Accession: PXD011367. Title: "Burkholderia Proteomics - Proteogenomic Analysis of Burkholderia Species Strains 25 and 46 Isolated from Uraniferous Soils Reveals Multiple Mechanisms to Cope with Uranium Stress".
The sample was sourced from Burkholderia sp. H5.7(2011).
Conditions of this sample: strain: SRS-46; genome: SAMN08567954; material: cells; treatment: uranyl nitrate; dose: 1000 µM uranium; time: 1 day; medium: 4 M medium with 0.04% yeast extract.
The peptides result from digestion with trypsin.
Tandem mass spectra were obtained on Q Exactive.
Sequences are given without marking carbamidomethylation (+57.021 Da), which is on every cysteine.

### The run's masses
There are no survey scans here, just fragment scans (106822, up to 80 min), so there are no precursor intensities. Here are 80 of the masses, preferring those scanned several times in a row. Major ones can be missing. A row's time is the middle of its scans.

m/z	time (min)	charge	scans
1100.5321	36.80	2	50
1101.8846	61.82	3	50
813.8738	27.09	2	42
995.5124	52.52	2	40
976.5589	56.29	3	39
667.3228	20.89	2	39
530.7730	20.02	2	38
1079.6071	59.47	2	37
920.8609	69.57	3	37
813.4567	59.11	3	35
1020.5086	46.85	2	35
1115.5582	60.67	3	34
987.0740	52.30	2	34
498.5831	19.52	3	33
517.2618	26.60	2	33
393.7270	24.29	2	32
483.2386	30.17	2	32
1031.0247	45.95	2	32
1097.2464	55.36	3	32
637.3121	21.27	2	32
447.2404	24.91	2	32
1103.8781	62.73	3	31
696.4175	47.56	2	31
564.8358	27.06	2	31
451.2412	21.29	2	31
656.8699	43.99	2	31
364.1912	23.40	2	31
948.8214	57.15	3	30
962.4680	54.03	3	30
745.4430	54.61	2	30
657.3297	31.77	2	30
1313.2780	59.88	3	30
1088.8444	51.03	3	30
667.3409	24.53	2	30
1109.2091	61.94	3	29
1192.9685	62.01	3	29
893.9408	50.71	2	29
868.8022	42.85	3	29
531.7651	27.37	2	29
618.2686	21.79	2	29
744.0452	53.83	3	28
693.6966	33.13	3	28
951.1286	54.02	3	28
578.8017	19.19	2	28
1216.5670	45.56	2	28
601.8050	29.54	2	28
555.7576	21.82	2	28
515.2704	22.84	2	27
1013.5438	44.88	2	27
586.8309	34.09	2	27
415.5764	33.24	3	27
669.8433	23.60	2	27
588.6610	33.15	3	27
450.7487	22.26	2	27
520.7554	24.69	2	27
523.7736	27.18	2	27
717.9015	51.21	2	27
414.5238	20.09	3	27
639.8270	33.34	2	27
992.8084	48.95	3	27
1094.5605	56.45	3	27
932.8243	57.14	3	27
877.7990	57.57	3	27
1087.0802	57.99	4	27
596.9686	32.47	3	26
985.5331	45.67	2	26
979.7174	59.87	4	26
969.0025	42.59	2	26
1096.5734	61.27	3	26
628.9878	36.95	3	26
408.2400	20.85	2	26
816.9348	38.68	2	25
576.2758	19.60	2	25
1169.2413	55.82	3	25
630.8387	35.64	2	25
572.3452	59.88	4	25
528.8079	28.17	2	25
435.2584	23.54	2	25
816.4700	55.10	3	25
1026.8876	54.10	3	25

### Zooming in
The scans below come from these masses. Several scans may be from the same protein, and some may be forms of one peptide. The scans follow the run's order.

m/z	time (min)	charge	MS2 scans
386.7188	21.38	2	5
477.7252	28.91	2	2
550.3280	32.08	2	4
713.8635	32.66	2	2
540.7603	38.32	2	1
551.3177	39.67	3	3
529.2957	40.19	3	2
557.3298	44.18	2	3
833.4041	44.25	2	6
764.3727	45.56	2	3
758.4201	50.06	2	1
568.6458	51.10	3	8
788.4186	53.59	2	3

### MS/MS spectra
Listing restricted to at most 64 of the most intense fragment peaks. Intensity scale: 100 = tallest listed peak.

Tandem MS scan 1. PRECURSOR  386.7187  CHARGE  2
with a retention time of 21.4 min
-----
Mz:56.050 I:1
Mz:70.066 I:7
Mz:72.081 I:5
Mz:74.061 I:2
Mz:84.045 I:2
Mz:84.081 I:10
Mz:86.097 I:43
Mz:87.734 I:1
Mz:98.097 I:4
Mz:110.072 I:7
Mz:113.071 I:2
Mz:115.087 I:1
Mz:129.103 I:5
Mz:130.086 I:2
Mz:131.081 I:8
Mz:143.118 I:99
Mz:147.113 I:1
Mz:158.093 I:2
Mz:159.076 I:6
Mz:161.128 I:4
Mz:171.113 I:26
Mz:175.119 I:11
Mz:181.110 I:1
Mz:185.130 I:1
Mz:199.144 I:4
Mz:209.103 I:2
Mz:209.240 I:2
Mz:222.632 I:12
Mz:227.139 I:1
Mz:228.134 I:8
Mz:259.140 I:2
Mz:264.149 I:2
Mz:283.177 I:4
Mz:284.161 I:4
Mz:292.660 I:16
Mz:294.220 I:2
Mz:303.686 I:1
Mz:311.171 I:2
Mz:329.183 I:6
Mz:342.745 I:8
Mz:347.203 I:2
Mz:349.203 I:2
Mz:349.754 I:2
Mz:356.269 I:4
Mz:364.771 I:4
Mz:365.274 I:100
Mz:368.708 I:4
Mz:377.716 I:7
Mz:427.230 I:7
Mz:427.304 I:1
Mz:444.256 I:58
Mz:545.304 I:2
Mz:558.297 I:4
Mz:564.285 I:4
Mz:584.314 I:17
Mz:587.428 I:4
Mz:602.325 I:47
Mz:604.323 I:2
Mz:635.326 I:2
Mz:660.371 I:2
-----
Interpretation: GLGTPATR
Chance of being right: 98%
From: DNA topoisomerase (WK57_16015, A0AA40UZQ4, Burkholderia ubonensis)
Matched peaks: 70.07 imm P, 74.06 imm T, 86.10 imm L/I, 131.08 GT-CO internal, 143.12 a2, 158.09 y1-NH3, 159.08 GT internal, 171.11 b2, 175.12 y1, 222.63 y4^2+, 228.13 b3, 259.14 y2-NH3, 264.15 y5-H2O^2+, 292.66 y6-H2O^2+, 311.17 b4-H2O, 329.18 b4, 347.20 y3, 349.20 y7-H2O^2+, 377.72 parent-H2O^2+, 427.23 y4-NH3, 444.26 y4, 545.30 y5, 584.31 y6-H2O, 602.33 y6

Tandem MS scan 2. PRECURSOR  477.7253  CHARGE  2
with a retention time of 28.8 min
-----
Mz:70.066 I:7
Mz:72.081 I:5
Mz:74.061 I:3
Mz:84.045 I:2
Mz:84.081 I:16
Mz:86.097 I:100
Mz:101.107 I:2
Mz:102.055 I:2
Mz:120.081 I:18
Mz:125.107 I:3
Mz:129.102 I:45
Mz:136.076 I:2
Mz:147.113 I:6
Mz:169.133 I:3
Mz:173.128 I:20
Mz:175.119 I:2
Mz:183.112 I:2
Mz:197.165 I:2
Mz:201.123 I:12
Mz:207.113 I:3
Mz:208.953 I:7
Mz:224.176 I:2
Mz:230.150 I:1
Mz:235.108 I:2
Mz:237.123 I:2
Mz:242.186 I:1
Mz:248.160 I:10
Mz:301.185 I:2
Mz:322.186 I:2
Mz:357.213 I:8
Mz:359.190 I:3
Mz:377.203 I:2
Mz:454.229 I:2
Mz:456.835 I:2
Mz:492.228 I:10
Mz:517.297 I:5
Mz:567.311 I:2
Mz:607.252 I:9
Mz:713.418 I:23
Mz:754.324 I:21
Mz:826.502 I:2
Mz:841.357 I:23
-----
Interpretation: LSFDDETK
Chance of being right: 99%
From: DNA topoisomerase (WK57_16015, A0AA40UZQ4, Burkholderia ubonensis)
Matched peaks: 74.06 imm T, 84.05 imm E-H2O, 84.08 imm K-NH3, 86.10 imm L/I, 101.11 imm K, 102.06 imm E, 120.08 imm F, 129.10 y1-H2O, 147.11 y1, 173.13 a2, 183.11 b2-H2O, 201.12 b2, 207.11 SF-CO internal, 230.15 y2-H2O, 235.11 SF internal, 248.16 y2, 359.19 y3-H2O, 377.20 y3, 492.23 y4, 607.25 y5, 754.32 y6, 841.36 y7

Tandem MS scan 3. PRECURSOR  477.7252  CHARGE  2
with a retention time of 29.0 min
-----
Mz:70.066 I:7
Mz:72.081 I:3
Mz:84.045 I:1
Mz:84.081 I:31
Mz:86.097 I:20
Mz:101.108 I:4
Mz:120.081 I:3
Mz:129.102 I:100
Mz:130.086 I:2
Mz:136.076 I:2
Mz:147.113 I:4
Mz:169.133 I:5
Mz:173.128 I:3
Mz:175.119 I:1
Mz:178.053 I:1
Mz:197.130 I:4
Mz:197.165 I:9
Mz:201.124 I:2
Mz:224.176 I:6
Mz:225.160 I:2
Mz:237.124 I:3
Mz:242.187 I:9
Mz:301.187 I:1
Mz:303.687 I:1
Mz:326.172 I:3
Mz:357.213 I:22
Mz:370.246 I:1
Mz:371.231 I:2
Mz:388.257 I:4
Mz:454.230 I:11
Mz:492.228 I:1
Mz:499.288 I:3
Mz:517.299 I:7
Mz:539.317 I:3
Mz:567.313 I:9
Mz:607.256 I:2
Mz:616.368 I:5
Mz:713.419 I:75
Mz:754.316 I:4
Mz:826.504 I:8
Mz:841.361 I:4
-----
The same precursor as scan 2 and at about the same time. Shared peaks include scan 2's b2, y1, y4, y5, y6 and y7.
Interpretation: LSFDDETK
Chance of being right: 90%
From: DNA topoisomerase (WK57_16015, A0AA40UZQ4, Burkholderia ubonensis)
Matched peaks: 84.05 imm E-H2O, 84.08 imm K-NH3, 86.10 imm L/I, 101.11 imm K, 120.08 imm F, 129.10 y1-H2O, 130.09 y1-NH3, 147.11 y1, 173.13 a2, 201.12 b2, 492.23 y4, 607.26 y5, 754.32 y6, 841.36 y7
Looks chimeric with: KLPVEQLK, 2+, precursor 477.80. Ions: 242.19 b2, 388.26 y3, 517.30 y4, 616.37 y5, 713.42 y6, 826.50 y7

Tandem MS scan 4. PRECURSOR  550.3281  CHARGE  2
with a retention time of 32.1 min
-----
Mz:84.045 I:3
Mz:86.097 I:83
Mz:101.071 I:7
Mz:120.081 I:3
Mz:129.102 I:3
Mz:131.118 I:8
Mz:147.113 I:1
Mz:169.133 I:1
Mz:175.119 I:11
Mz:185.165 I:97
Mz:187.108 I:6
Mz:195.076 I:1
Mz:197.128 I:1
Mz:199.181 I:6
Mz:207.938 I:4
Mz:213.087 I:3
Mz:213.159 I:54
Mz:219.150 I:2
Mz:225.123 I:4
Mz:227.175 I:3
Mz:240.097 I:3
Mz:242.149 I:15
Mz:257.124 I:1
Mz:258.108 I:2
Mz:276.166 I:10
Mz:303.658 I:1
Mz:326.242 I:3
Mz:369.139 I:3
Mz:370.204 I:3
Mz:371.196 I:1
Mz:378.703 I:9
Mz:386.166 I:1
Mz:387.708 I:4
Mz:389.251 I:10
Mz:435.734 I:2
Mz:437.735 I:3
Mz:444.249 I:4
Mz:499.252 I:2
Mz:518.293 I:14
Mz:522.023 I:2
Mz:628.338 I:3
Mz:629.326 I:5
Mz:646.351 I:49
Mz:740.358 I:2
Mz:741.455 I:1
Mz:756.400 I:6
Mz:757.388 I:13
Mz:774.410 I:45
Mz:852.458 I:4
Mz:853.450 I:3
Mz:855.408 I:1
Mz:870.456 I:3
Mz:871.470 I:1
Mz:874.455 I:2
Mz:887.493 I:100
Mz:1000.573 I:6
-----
Interpretation: VILQQEITR
Chance of being right: 99%
From: DNA topoisomerase (WK57_16015, A0AA40UZQ4, Burkholderia ubonensis)
Matched peaks: 84.05 imm E-H2O, 86.10 imm L/I, 101.07 imm Q, 175.12 y1, 185.17 a2, 199.18 IL-CO internal, 213.16 b2, 227.18 IL internal, 240.10 QE-H2O internal, 242.15 LQ internal, 257.12 QQ internal, 258.11 QE internal, 276.17 y2, 326.24 b3, 378.70 y6-H2O^2+, 386.17 QQE internal, 387.71 y6^2+, 389.25 y3, 435.73 y7-NH3^2+, 444.25 y7^2+, 499.25 LQQE internal, 518.29 y4, 628.34 y5-H2O, 629.33 y5-NH3, 646.35 y5, 756.40 y6-H2O, 757.39 y6-NH3, 774.41 y6, 887.49 y7, 1000.57 y8

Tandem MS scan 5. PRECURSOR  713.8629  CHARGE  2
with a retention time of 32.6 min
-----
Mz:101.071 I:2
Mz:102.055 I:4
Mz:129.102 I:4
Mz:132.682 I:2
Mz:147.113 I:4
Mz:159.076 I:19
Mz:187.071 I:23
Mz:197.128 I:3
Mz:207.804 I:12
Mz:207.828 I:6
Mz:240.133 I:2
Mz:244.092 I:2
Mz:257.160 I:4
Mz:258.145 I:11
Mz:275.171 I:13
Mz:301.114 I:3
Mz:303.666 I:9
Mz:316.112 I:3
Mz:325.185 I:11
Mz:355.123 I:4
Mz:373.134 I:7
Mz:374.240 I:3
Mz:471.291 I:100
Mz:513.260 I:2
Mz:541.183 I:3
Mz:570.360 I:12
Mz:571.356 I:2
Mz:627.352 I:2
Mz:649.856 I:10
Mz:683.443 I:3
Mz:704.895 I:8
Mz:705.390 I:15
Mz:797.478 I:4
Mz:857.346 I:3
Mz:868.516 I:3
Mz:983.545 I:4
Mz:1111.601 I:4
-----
Interpretation: DAEGADANLVPVQK
Chance of being right: 99%
From: DNA topoisomerase (WK57_16015, A0AA40UZQ4, Burkholderia ubonensis)
Matched peaks: 101.07 imm Q, 102.06 imm E, 129.10 y1-H2O, 147.11 y1, 159.08 a2, 187.07 b2, 197.13 VP internal, 244.09 GAD internal, 257.16 y2-H2O, 258.15 y2-NH3, 275.17 y2, 301.11 DAN internal, 316.11 b3, 325.19 PVQ internal, 355.12 b4-H2O, 373.13 b4, 374.24 y3, 471.29 y4, 541.18 b6-H2O, 570.36 y5, 683.44 y6, 797.48 y7, 868.52 y8, 983.55 y9, 1111.60 y11

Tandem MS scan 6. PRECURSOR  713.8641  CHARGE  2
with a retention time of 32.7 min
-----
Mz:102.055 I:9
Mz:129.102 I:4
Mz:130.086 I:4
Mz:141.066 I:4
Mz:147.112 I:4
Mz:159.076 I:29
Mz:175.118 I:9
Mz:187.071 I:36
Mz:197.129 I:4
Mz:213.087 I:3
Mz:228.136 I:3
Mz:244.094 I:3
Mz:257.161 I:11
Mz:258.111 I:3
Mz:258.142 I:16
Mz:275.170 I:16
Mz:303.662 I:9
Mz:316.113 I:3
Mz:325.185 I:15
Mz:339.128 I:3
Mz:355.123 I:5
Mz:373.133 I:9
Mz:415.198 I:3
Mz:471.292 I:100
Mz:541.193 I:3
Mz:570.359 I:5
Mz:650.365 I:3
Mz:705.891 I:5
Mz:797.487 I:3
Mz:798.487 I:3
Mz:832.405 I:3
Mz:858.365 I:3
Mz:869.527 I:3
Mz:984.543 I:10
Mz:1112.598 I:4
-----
The same precursor as scan 5 and at about the same time. Shared peaks include scan 5's b2, b3, b4, y1, y2, y4, y5 and y7.
Interpretation: DAEGADANLVPVQK
Chance of being right: 99%
From: DNA topoisomerase (WK57_16015, A0AA40UZQ4, Burkholderia ubonensis)
Matched peaks: 102.06 imm E, 129.10 y1-H2O, 130.09 y1-NH3, 147.11 y1, 159.08 a2, 187.07 b2, 197.13 VP internal, 228.14 NL internal, 244.09 GAD internal, 257.16 y2-H2O, 258.14 y2-NH3, 275.17 y2, 316.11 b3, 325.19 PVQ internal, 355.12 b4-H2O, 373.13 b4, 471.29 y4, 541.19 b6-H2O, 570.36 y5, 797.49 y7, 798.49 y7 M+1

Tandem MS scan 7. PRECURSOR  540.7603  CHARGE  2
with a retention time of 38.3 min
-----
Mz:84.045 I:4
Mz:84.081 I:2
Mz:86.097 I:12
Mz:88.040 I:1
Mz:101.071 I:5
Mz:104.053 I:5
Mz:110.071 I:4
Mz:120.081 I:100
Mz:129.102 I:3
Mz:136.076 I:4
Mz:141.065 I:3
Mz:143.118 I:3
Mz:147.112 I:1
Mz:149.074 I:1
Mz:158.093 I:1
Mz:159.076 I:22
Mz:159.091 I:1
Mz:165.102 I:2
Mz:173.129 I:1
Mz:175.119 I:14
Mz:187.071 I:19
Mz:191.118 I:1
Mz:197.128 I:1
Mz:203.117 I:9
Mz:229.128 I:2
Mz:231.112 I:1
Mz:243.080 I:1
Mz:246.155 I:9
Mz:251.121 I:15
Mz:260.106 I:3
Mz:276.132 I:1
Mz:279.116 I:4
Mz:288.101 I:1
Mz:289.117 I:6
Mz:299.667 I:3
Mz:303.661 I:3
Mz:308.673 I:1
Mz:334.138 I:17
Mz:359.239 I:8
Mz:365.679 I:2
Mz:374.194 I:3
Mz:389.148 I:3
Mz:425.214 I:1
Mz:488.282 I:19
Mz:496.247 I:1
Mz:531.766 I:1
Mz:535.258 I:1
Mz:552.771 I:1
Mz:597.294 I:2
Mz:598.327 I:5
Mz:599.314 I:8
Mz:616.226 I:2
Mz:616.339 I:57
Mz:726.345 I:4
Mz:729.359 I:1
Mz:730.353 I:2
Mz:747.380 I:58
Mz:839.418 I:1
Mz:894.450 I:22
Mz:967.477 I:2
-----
Interpretation: DAFMQEIAR
Chance of being right: 99%
From: DNA topoisomerase (WK57_16015, A0AA40UZQ4, Burkholderia ubonensis)
Matched peaks: 84.05 imm E-H2O, 86.10 imm L/I, 88.04 a1, 101.07 imm Q, 104.05 imm M, 120.08 imm F, 158.09 y1-NH3, 159.08 a2, 175.12 y1, 187.07 b2, 229.13 y2-NH3, 246.16 y2, 251.12 FM-CO internal, 260.11 MQ internal, 279.12 FM internal, 299.67 y5-H2O^2+, 308.67 y5^2+, 334.14 b3, 359.24 y3, 365.68 y6-NH3^2+, 374.19 y6^2+, 389.15 MQE internal, 488.28 y4, 598.33 y5-H2O, 599.31 y5-NH3, 616.34 y5, 730.35 y6-NH3, 747.38 y6, 894.45 y7
Looks chimeric with: FQIEHQIETAYSR, 3+, precursor 541.27. Ions: 276.13 b2, 425.21 y3, 496.25 y4, 597.29 y5, 726.35 y6, 839.42 y7, 967.48 y8

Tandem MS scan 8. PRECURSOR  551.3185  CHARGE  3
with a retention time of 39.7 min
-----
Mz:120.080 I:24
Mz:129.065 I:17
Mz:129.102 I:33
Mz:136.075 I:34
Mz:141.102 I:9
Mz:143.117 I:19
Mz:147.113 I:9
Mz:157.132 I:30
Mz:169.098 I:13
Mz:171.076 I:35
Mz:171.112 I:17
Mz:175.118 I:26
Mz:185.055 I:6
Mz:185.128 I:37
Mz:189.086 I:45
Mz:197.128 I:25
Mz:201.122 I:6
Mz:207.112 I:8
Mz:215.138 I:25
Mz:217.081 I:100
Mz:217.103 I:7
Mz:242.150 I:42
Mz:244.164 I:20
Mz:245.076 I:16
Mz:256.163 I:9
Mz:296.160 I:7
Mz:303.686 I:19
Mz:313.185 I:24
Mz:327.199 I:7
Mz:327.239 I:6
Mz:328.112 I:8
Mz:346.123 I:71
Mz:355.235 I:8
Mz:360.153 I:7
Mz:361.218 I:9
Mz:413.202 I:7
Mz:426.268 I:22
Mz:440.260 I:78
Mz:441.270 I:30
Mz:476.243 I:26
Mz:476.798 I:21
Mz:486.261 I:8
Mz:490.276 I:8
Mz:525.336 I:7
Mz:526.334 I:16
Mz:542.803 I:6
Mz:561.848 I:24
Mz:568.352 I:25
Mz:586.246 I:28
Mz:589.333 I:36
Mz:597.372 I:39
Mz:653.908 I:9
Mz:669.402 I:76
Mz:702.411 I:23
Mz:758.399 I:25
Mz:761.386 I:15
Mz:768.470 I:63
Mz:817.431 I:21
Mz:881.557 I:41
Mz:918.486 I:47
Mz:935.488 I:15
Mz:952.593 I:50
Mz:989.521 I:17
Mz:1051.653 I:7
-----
Interpretation: TDEIAAVALVTKPPAR
Chance of being right: 99%
From: DNA topoisomerase (WK57_16015, A0AA40UZQ4, Burkholderia ubonensis)
Matched peaks: 141.10 PA-CO internal, 143.12 AV-CO internal, 157.13 IA-CO internal, 169.10 PA internal, 171.11 AV internal, 175.12 y1, 185.13 IA internal, 189.09 a2, 201.12 VT internal, 217.08 b2, 242.15 AAV internal, 245.08 DE internal, 256.16 IAA internal, 313.19 AAVA internal, 327.20 TKP internal, 328.11 b3-H2O, 346.12 b3, 355.24 IAAV internal, 426.27 VTKP internal, 440.26 y4, 476.80 y9^2+, 526.33 y10^2+, 561.85 y11^2+, 568.35 y5, 597.37 y12^2+, 653.91 y13^2+, 669.40 y6, 768.47 y7, 881.56 y8, 952.59 y9, 1051.65 y10

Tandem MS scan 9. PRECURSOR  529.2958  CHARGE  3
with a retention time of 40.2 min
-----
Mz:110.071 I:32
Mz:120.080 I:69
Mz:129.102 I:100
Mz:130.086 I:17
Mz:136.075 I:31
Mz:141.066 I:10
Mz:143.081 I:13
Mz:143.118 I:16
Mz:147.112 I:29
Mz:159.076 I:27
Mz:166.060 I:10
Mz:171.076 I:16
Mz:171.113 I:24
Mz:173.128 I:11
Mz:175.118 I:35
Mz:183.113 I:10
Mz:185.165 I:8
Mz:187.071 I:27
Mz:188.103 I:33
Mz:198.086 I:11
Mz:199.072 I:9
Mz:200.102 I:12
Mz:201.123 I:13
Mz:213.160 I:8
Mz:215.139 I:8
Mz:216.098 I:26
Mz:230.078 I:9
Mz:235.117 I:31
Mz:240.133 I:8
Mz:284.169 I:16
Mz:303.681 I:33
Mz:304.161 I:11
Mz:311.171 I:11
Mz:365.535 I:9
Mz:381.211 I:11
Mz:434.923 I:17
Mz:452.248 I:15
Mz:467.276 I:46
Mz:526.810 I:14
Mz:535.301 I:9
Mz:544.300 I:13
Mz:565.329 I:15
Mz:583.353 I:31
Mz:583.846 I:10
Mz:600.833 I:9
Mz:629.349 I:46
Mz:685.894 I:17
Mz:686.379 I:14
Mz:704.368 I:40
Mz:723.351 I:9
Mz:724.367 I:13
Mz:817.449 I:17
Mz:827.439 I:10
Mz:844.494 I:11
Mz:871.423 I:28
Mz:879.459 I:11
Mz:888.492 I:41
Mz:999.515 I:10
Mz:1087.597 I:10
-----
Interpretation: NTLGLAQALYEKHK
Chance of being right: 99%
From: DNA topoisomerase (WK57_16015, A0AA40UZQ4, Burkholderia ubonensis)
Matched peaks: 110.07 imm H, 129.10 y1-H2O, 130.09 y1-NH3, 136.08 imm Y, 147.11 y1, 188.10 a2, 198.09 b2-H2O, 199.07 b2-NH3, 216.10 b2, 284.17 y2, 311.17 b3-H2O, 535.30 y9-H2O^2+, 544.30 y9^2+, 600.83 y10^2+, 629.35 y11^2+, 685.89 y12^2+, 704.37 y5, 817.45 y6, 888.49 y7, 999.52 y8-NH3, 1087.60 y9

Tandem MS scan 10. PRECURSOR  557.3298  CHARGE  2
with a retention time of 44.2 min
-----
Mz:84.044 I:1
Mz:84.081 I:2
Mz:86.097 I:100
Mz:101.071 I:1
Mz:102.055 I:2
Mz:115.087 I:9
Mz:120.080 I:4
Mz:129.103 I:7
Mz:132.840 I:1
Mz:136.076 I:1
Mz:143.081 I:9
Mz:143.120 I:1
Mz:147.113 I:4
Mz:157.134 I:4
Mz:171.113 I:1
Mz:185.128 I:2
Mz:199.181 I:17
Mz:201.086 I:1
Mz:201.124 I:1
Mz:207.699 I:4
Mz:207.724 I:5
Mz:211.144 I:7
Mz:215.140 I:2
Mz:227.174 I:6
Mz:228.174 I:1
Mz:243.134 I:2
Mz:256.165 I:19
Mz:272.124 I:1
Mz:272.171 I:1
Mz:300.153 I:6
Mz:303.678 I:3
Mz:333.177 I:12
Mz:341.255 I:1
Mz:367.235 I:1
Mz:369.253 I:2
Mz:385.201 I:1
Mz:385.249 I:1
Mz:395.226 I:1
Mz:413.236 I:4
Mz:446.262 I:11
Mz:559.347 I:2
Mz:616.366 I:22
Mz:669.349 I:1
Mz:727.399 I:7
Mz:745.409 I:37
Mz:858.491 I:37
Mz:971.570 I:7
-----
Interpretation: AAIIEGLLGEK
Chance of being right: 99%
From: DNA topoisomerase (WK57_16015, A0AA40UZQ4, Burkholderia ubonensis)
Matched peaks: 84.04 imm E-H2O, 84.08 imm K-NH3, 86.10 imm L/I, 102.06 imm E, 115.09 a2, 129.10 y1-H2O, 143.08 b2, 143.12 GL-CO internal, 147.11 y1, 157.13 AI-CO internal, 171.11 GL internal, 185.13 AI internal, 199.18 II-CO internal, 215.14 IE-CO internal, 227.17 II internal, 228.17 a3, 243.13 IE internal, 256.17 b3, 300.15 IEG internal, 333.18 y3, 341.26 a4, 369.25 b4, 413.24 IIEG internal, 446.26 y4, 559.35 y5, 616.37 y6, 727.40 y7-H2O, 745.41 y7, 858.49 y8, 971.57 y9

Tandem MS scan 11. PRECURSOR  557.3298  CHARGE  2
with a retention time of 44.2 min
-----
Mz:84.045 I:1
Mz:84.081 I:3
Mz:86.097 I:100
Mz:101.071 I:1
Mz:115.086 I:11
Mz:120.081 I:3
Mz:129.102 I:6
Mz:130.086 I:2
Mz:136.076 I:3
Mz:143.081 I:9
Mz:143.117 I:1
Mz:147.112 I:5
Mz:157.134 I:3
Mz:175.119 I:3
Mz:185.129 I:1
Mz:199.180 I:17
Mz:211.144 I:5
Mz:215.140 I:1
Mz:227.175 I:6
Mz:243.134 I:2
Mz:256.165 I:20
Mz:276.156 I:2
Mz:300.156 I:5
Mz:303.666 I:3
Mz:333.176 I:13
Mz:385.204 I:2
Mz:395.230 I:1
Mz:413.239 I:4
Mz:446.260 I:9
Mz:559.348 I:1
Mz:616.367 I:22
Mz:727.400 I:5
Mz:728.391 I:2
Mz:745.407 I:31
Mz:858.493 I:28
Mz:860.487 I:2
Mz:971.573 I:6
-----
Same precursor as scan 10 and at about the same time. The peaks in common include that scan's y1, y3, y4, y5, y6, y7, y8 and y9.
Interpretation: AAIIEGLLGEK
Chance of being right: 99%
From: DNA topoisomerase (WK57_16015, A0AA40UZQ4, Burkholderia ubonensis)
Matched peaks: 84.05 imm E-H2O, 84.08 imm K-NH3, 86.10 imm L/I, 115.09 a2, 129.10 y1-H2O, 130.09 y1-NH3, 143.08 b2, 147.11 y1, 157.13 AI-CO internal, 185.13 AI internal, 199.18 II-CO internal, 215.14 IE-CO internal, 227.18 II internal, 243.13 IE internal, 256.17 b3, 276.16 y2, 300.16 IEG internal, 333.18 y3, 413.24 IIEG internal, 446.26 y4, 559.35 y5, 616.37 y6, 727.40 y7-H2O, 745.41 y7, 858.49 y8, 971.57 y9

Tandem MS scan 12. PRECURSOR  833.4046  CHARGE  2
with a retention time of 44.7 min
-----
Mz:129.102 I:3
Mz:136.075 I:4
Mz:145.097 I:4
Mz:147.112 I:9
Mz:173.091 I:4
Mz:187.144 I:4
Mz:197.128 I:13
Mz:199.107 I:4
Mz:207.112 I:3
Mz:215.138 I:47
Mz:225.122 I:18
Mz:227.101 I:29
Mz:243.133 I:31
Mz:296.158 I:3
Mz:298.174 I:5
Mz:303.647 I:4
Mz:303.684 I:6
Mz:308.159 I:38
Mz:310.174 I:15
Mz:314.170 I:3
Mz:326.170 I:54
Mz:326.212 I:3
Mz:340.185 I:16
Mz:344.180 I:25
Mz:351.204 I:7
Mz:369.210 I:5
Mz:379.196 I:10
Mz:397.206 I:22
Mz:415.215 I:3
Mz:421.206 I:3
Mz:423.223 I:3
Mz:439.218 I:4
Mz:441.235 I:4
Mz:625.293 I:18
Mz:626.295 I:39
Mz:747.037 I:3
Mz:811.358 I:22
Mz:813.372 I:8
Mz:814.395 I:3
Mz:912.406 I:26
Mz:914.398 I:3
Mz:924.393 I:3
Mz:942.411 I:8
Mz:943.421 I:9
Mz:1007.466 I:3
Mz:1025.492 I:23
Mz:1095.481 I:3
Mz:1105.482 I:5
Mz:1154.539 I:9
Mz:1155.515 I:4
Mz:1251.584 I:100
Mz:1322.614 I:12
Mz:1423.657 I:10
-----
Interpretation: ELTAPELTGEWEYK
Chance of being right: 99%
From: DNA topoisomerase (WK57_16015, A0AA40UZQ4, Burkholderia ubonensis)
Matched peaks: 129.10 y1-H2O, 136.08 imm Y, 145.10 TA-CO internal, 147.11 y1, 173.09 TA internal, 199.11 PE-CO internal, 215.14 a2, 225.12 b2-H2O, 227.10 PE internal, 243.13 b2, 310.17 y2, 326.17 b3-H2O, 340.19 PEL internal, 344.18 b3, 397.21 b4-H2O, 415.22 b4, 421.21 y3-H2O, 439.22 y3, 441.24 PELT internal, 625.29 y4, 626.30 y10^2+, 811.36 y6, 912.41 y7, 1007.47 y8-H2O, 1025.49 y8, 1154.54 y9, 1251.58 y10, 1322.61 y11, 1423.66 y12

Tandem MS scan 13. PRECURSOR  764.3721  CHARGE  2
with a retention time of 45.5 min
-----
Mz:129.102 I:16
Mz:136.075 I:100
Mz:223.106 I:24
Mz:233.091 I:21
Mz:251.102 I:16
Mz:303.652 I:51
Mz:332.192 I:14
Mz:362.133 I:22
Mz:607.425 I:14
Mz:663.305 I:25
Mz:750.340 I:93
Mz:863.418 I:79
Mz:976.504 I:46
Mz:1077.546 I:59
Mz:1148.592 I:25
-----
Interpretation: YSEATLLSAMEGAGK
Chance of being right: 99%
From: DNA topoisomerase (WK57_16015, A0AA40UZQ4, Burkholderia ubonensis)
Matched peaks: 129.10 y1-H2O, 136.08 imm Y, 223.11 a2, 233.09 b2-H2O, 251.10 b2, 332.19 y4, 362.13 b3-H2O, 663.31 y7, 750.34 y8, 863.42 y9, 976.50 y10, 1077.55 y11, 1148.59 y12

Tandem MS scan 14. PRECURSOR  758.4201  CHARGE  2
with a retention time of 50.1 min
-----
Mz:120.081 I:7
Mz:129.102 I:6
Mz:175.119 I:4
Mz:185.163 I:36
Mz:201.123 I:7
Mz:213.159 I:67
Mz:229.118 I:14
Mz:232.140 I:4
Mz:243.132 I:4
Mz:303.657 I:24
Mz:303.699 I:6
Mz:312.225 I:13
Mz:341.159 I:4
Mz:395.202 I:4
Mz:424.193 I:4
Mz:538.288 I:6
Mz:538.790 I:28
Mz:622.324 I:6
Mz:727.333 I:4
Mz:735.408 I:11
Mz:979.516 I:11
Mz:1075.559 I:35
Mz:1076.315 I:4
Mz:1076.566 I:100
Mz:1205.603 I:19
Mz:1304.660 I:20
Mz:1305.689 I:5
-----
Interpretation: VLVEPGWLQVYGR
Chance of being right: 99%
From: DNA topoisomerase (WK57_16015, A0AA40UZQ4, Burkholderia ubonensis)
Matched peaks: 175.12 y1, 185.16 a2, 201.12 VE-CO internal, 213.16 b2, 229.12 VE internal, 232.14 y2, 312.23 b3, 341.16 PGW internal, 395.20 y3, 538.29 y9^2+, 622.32 y5, 735.41 y6, 1075.56 y9

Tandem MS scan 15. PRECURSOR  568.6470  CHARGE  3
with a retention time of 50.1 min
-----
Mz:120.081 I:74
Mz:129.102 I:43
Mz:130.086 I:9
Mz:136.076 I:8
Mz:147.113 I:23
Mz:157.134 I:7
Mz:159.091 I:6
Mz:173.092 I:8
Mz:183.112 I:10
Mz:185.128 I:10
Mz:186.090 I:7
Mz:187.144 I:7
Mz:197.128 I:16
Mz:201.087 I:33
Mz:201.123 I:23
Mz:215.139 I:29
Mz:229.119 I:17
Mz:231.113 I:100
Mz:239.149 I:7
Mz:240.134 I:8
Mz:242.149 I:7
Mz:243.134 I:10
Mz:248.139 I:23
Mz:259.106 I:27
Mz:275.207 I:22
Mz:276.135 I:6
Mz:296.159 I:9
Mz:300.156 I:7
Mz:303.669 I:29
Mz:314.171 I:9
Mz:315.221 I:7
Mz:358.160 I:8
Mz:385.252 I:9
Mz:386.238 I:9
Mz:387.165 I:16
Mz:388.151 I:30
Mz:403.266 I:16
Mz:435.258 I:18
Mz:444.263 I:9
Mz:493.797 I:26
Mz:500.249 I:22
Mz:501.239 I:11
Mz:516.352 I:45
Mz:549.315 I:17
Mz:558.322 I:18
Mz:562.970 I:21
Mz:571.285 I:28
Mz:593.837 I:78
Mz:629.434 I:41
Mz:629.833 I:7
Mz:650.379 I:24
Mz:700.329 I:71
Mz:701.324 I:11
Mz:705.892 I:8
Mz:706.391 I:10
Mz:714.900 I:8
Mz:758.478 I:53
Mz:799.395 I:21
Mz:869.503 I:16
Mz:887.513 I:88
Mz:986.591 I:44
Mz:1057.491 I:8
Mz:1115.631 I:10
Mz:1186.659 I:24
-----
Interpretation: QFEIAEVEELLQKK
Chance of being right: 99%
From: DNA topoisomerase (WK57_16015, A0AA40UZQ4, Burkholderia ubonensis)
Matched peaks: 120.08 imm F, 129.10 y1-H2O, 130.09 y1-NH3, 147.11 y1, 157.13 IA-CO internal, 173.09 AE-CO internal, 185.13 IA internal, 201.09 AE internal, 201.12 EV-CO internal, 215.14 EI-CO internal, 229.12 EV internal, 242.15 LQ internal, 243.13 EI internal, 248.14 a2, 259.11 b2-NH3, 275.21 y2, 276.14 b2, 296.16 EIA-H2O internal, 300.16 AEV internal, 314.17 EIA internal, 315.22 y5^2+, 358.16 EVE internal, 386.24 y3-NH3, 387.17 b3-H2O, 388.15 b3-NH3, 403.27 y3, 435.26 y7-H2O^2+, 444.26 y7^2+, 493.80 y8^2+, 500.25 b4-H2O, 501.24 b4-NH3, 516.35 y4, 549.32 y9-H2O^2+, 558.32 y9^2+, 562.97 parent-NH3^3+, 571.29 b5-H2O, 593.84 y10^2+, 629.43 y5, 650.38 y11^2+, 700.33 b6-H2O, 705.89 y12-H2O^2+, 706.39 y12-NH3^2+, 714.90 y12^2+, 758.48 y6, 799.40 b7-H2O, 869.50 y7-H2O, 887.51 y7, 986.59 y8, 1057.49 b9-H2O, 1115.63 y9, 1186.66 y10

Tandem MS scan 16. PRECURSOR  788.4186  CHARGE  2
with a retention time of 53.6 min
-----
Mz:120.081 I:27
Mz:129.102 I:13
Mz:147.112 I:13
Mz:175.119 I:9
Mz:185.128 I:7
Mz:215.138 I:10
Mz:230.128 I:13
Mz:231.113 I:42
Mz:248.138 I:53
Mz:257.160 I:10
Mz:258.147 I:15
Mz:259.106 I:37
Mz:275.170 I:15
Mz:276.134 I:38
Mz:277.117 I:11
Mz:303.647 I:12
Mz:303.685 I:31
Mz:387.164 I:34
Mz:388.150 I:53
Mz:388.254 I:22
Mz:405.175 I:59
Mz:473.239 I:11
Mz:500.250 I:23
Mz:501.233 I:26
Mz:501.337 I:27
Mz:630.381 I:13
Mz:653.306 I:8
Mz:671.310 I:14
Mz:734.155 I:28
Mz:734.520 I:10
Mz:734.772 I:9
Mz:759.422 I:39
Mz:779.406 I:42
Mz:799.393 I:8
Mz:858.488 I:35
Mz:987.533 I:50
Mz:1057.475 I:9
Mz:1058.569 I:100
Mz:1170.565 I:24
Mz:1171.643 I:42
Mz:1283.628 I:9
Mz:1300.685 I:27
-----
Compared with scan 15, this peptide measures about 128.10 Da lighter. The peaks in common include scan 15's b2 and y1. Shifted by that mass: that scan's y3 to 275.17 (y2 here), y4 to 388.25 (y3 here), y5 to 501.34 (y4 here), y6 to 630.38 (y5 here), y7 to 759.42 (y6 here).
Interpretation: QFEIAEVEELLQK
Chance of being right: 99%
From: DNA topoisomerase (WK57_16015, A0AA40UZQ4, Burkholderia ubonensis)
Matched peaks: 120.08 imm F, 129.10 y1-H2O, 147.11 y1, 185.13 IA internal, 248.14 a2, 257.16 y2-H2O, 258.15 y2-NH3, 259.11 b2-NH3, 275.17 y2, 276.13 b2, 277.12 FE internal, 387.16 b3-H2O, 388.15 b3-NH3, 388.25 y3, 405.18 b3, 500.25 b4-H2O, 501.23 b4-NH3, 501.34 y4, 630.38 y5, 759.42 y6, 779.41 parent-H2O^2+, 799.39 b7-H2O, 858.49 y7, 987.53 y8, 1057.48 b9-H2O, 1058.57 y9, 1170.57 b10-H2O, 1171.64 y10, 1300.69 y11

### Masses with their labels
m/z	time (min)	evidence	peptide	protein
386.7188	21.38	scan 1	GLGTPATR	DNA topoisomerase (A0AA40UZQ4)
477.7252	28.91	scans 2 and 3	LSFDDETK	DNA topoisomerase (A0AA40UZQ4)
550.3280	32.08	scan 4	VILQQEITR	DNA topoisomerase (A0AA40UZQ4)
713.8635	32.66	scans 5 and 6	DAEGADANLVPVQK	DNA topoisomerase (A0AA40UZQ4)
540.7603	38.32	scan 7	DAFMQEIAR	DNA topoisomerase (A0AA40UZQ4)
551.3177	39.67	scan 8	TDEIAAVALVTKPPAR	DNA topoisomerase (A0AA40UZQ4)
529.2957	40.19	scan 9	NTLGLAQALYEKHK	DNA topoisomerase (A0AA40UZQ4)
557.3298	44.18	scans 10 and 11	AAIIEGLLGEK	DNA topoisomerase (A0AA40UZQ4)
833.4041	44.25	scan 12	ELTAPELTGEWEYK	DNA topoisomerase (A0AA40UZQ4)
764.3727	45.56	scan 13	YSEATLLSAMEGAGK	DNA topoisomerase (A0AA40UZQ4)
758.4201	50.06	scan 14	VLVEPGWLQVYGR	DNA topoisomerase (A0AA40UZQ4)
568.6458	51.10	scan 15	QFEIAEVEELLQKK	DNA topoisomerase (A0AA40UZQ4)
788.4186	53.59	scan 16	QFEIAEVEELLQK	DNA topoisomerase (A0AA40UZQ4)

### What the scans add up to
- Scans 1, 2, 3, 4, 5, 6, 7, 8, 9, 10, 11, 12, 13, 14, 15 and 16: 13 peptides of DNA topoisomerase (WK57_16015, A0AA40UZQ4, Burkholderia ubonensis). These scans cover residues 310-323, 442-468, 474-504, 519-537, 566-579, 591-599, 658-671, 693-700 and 764-772 of its 865 residues.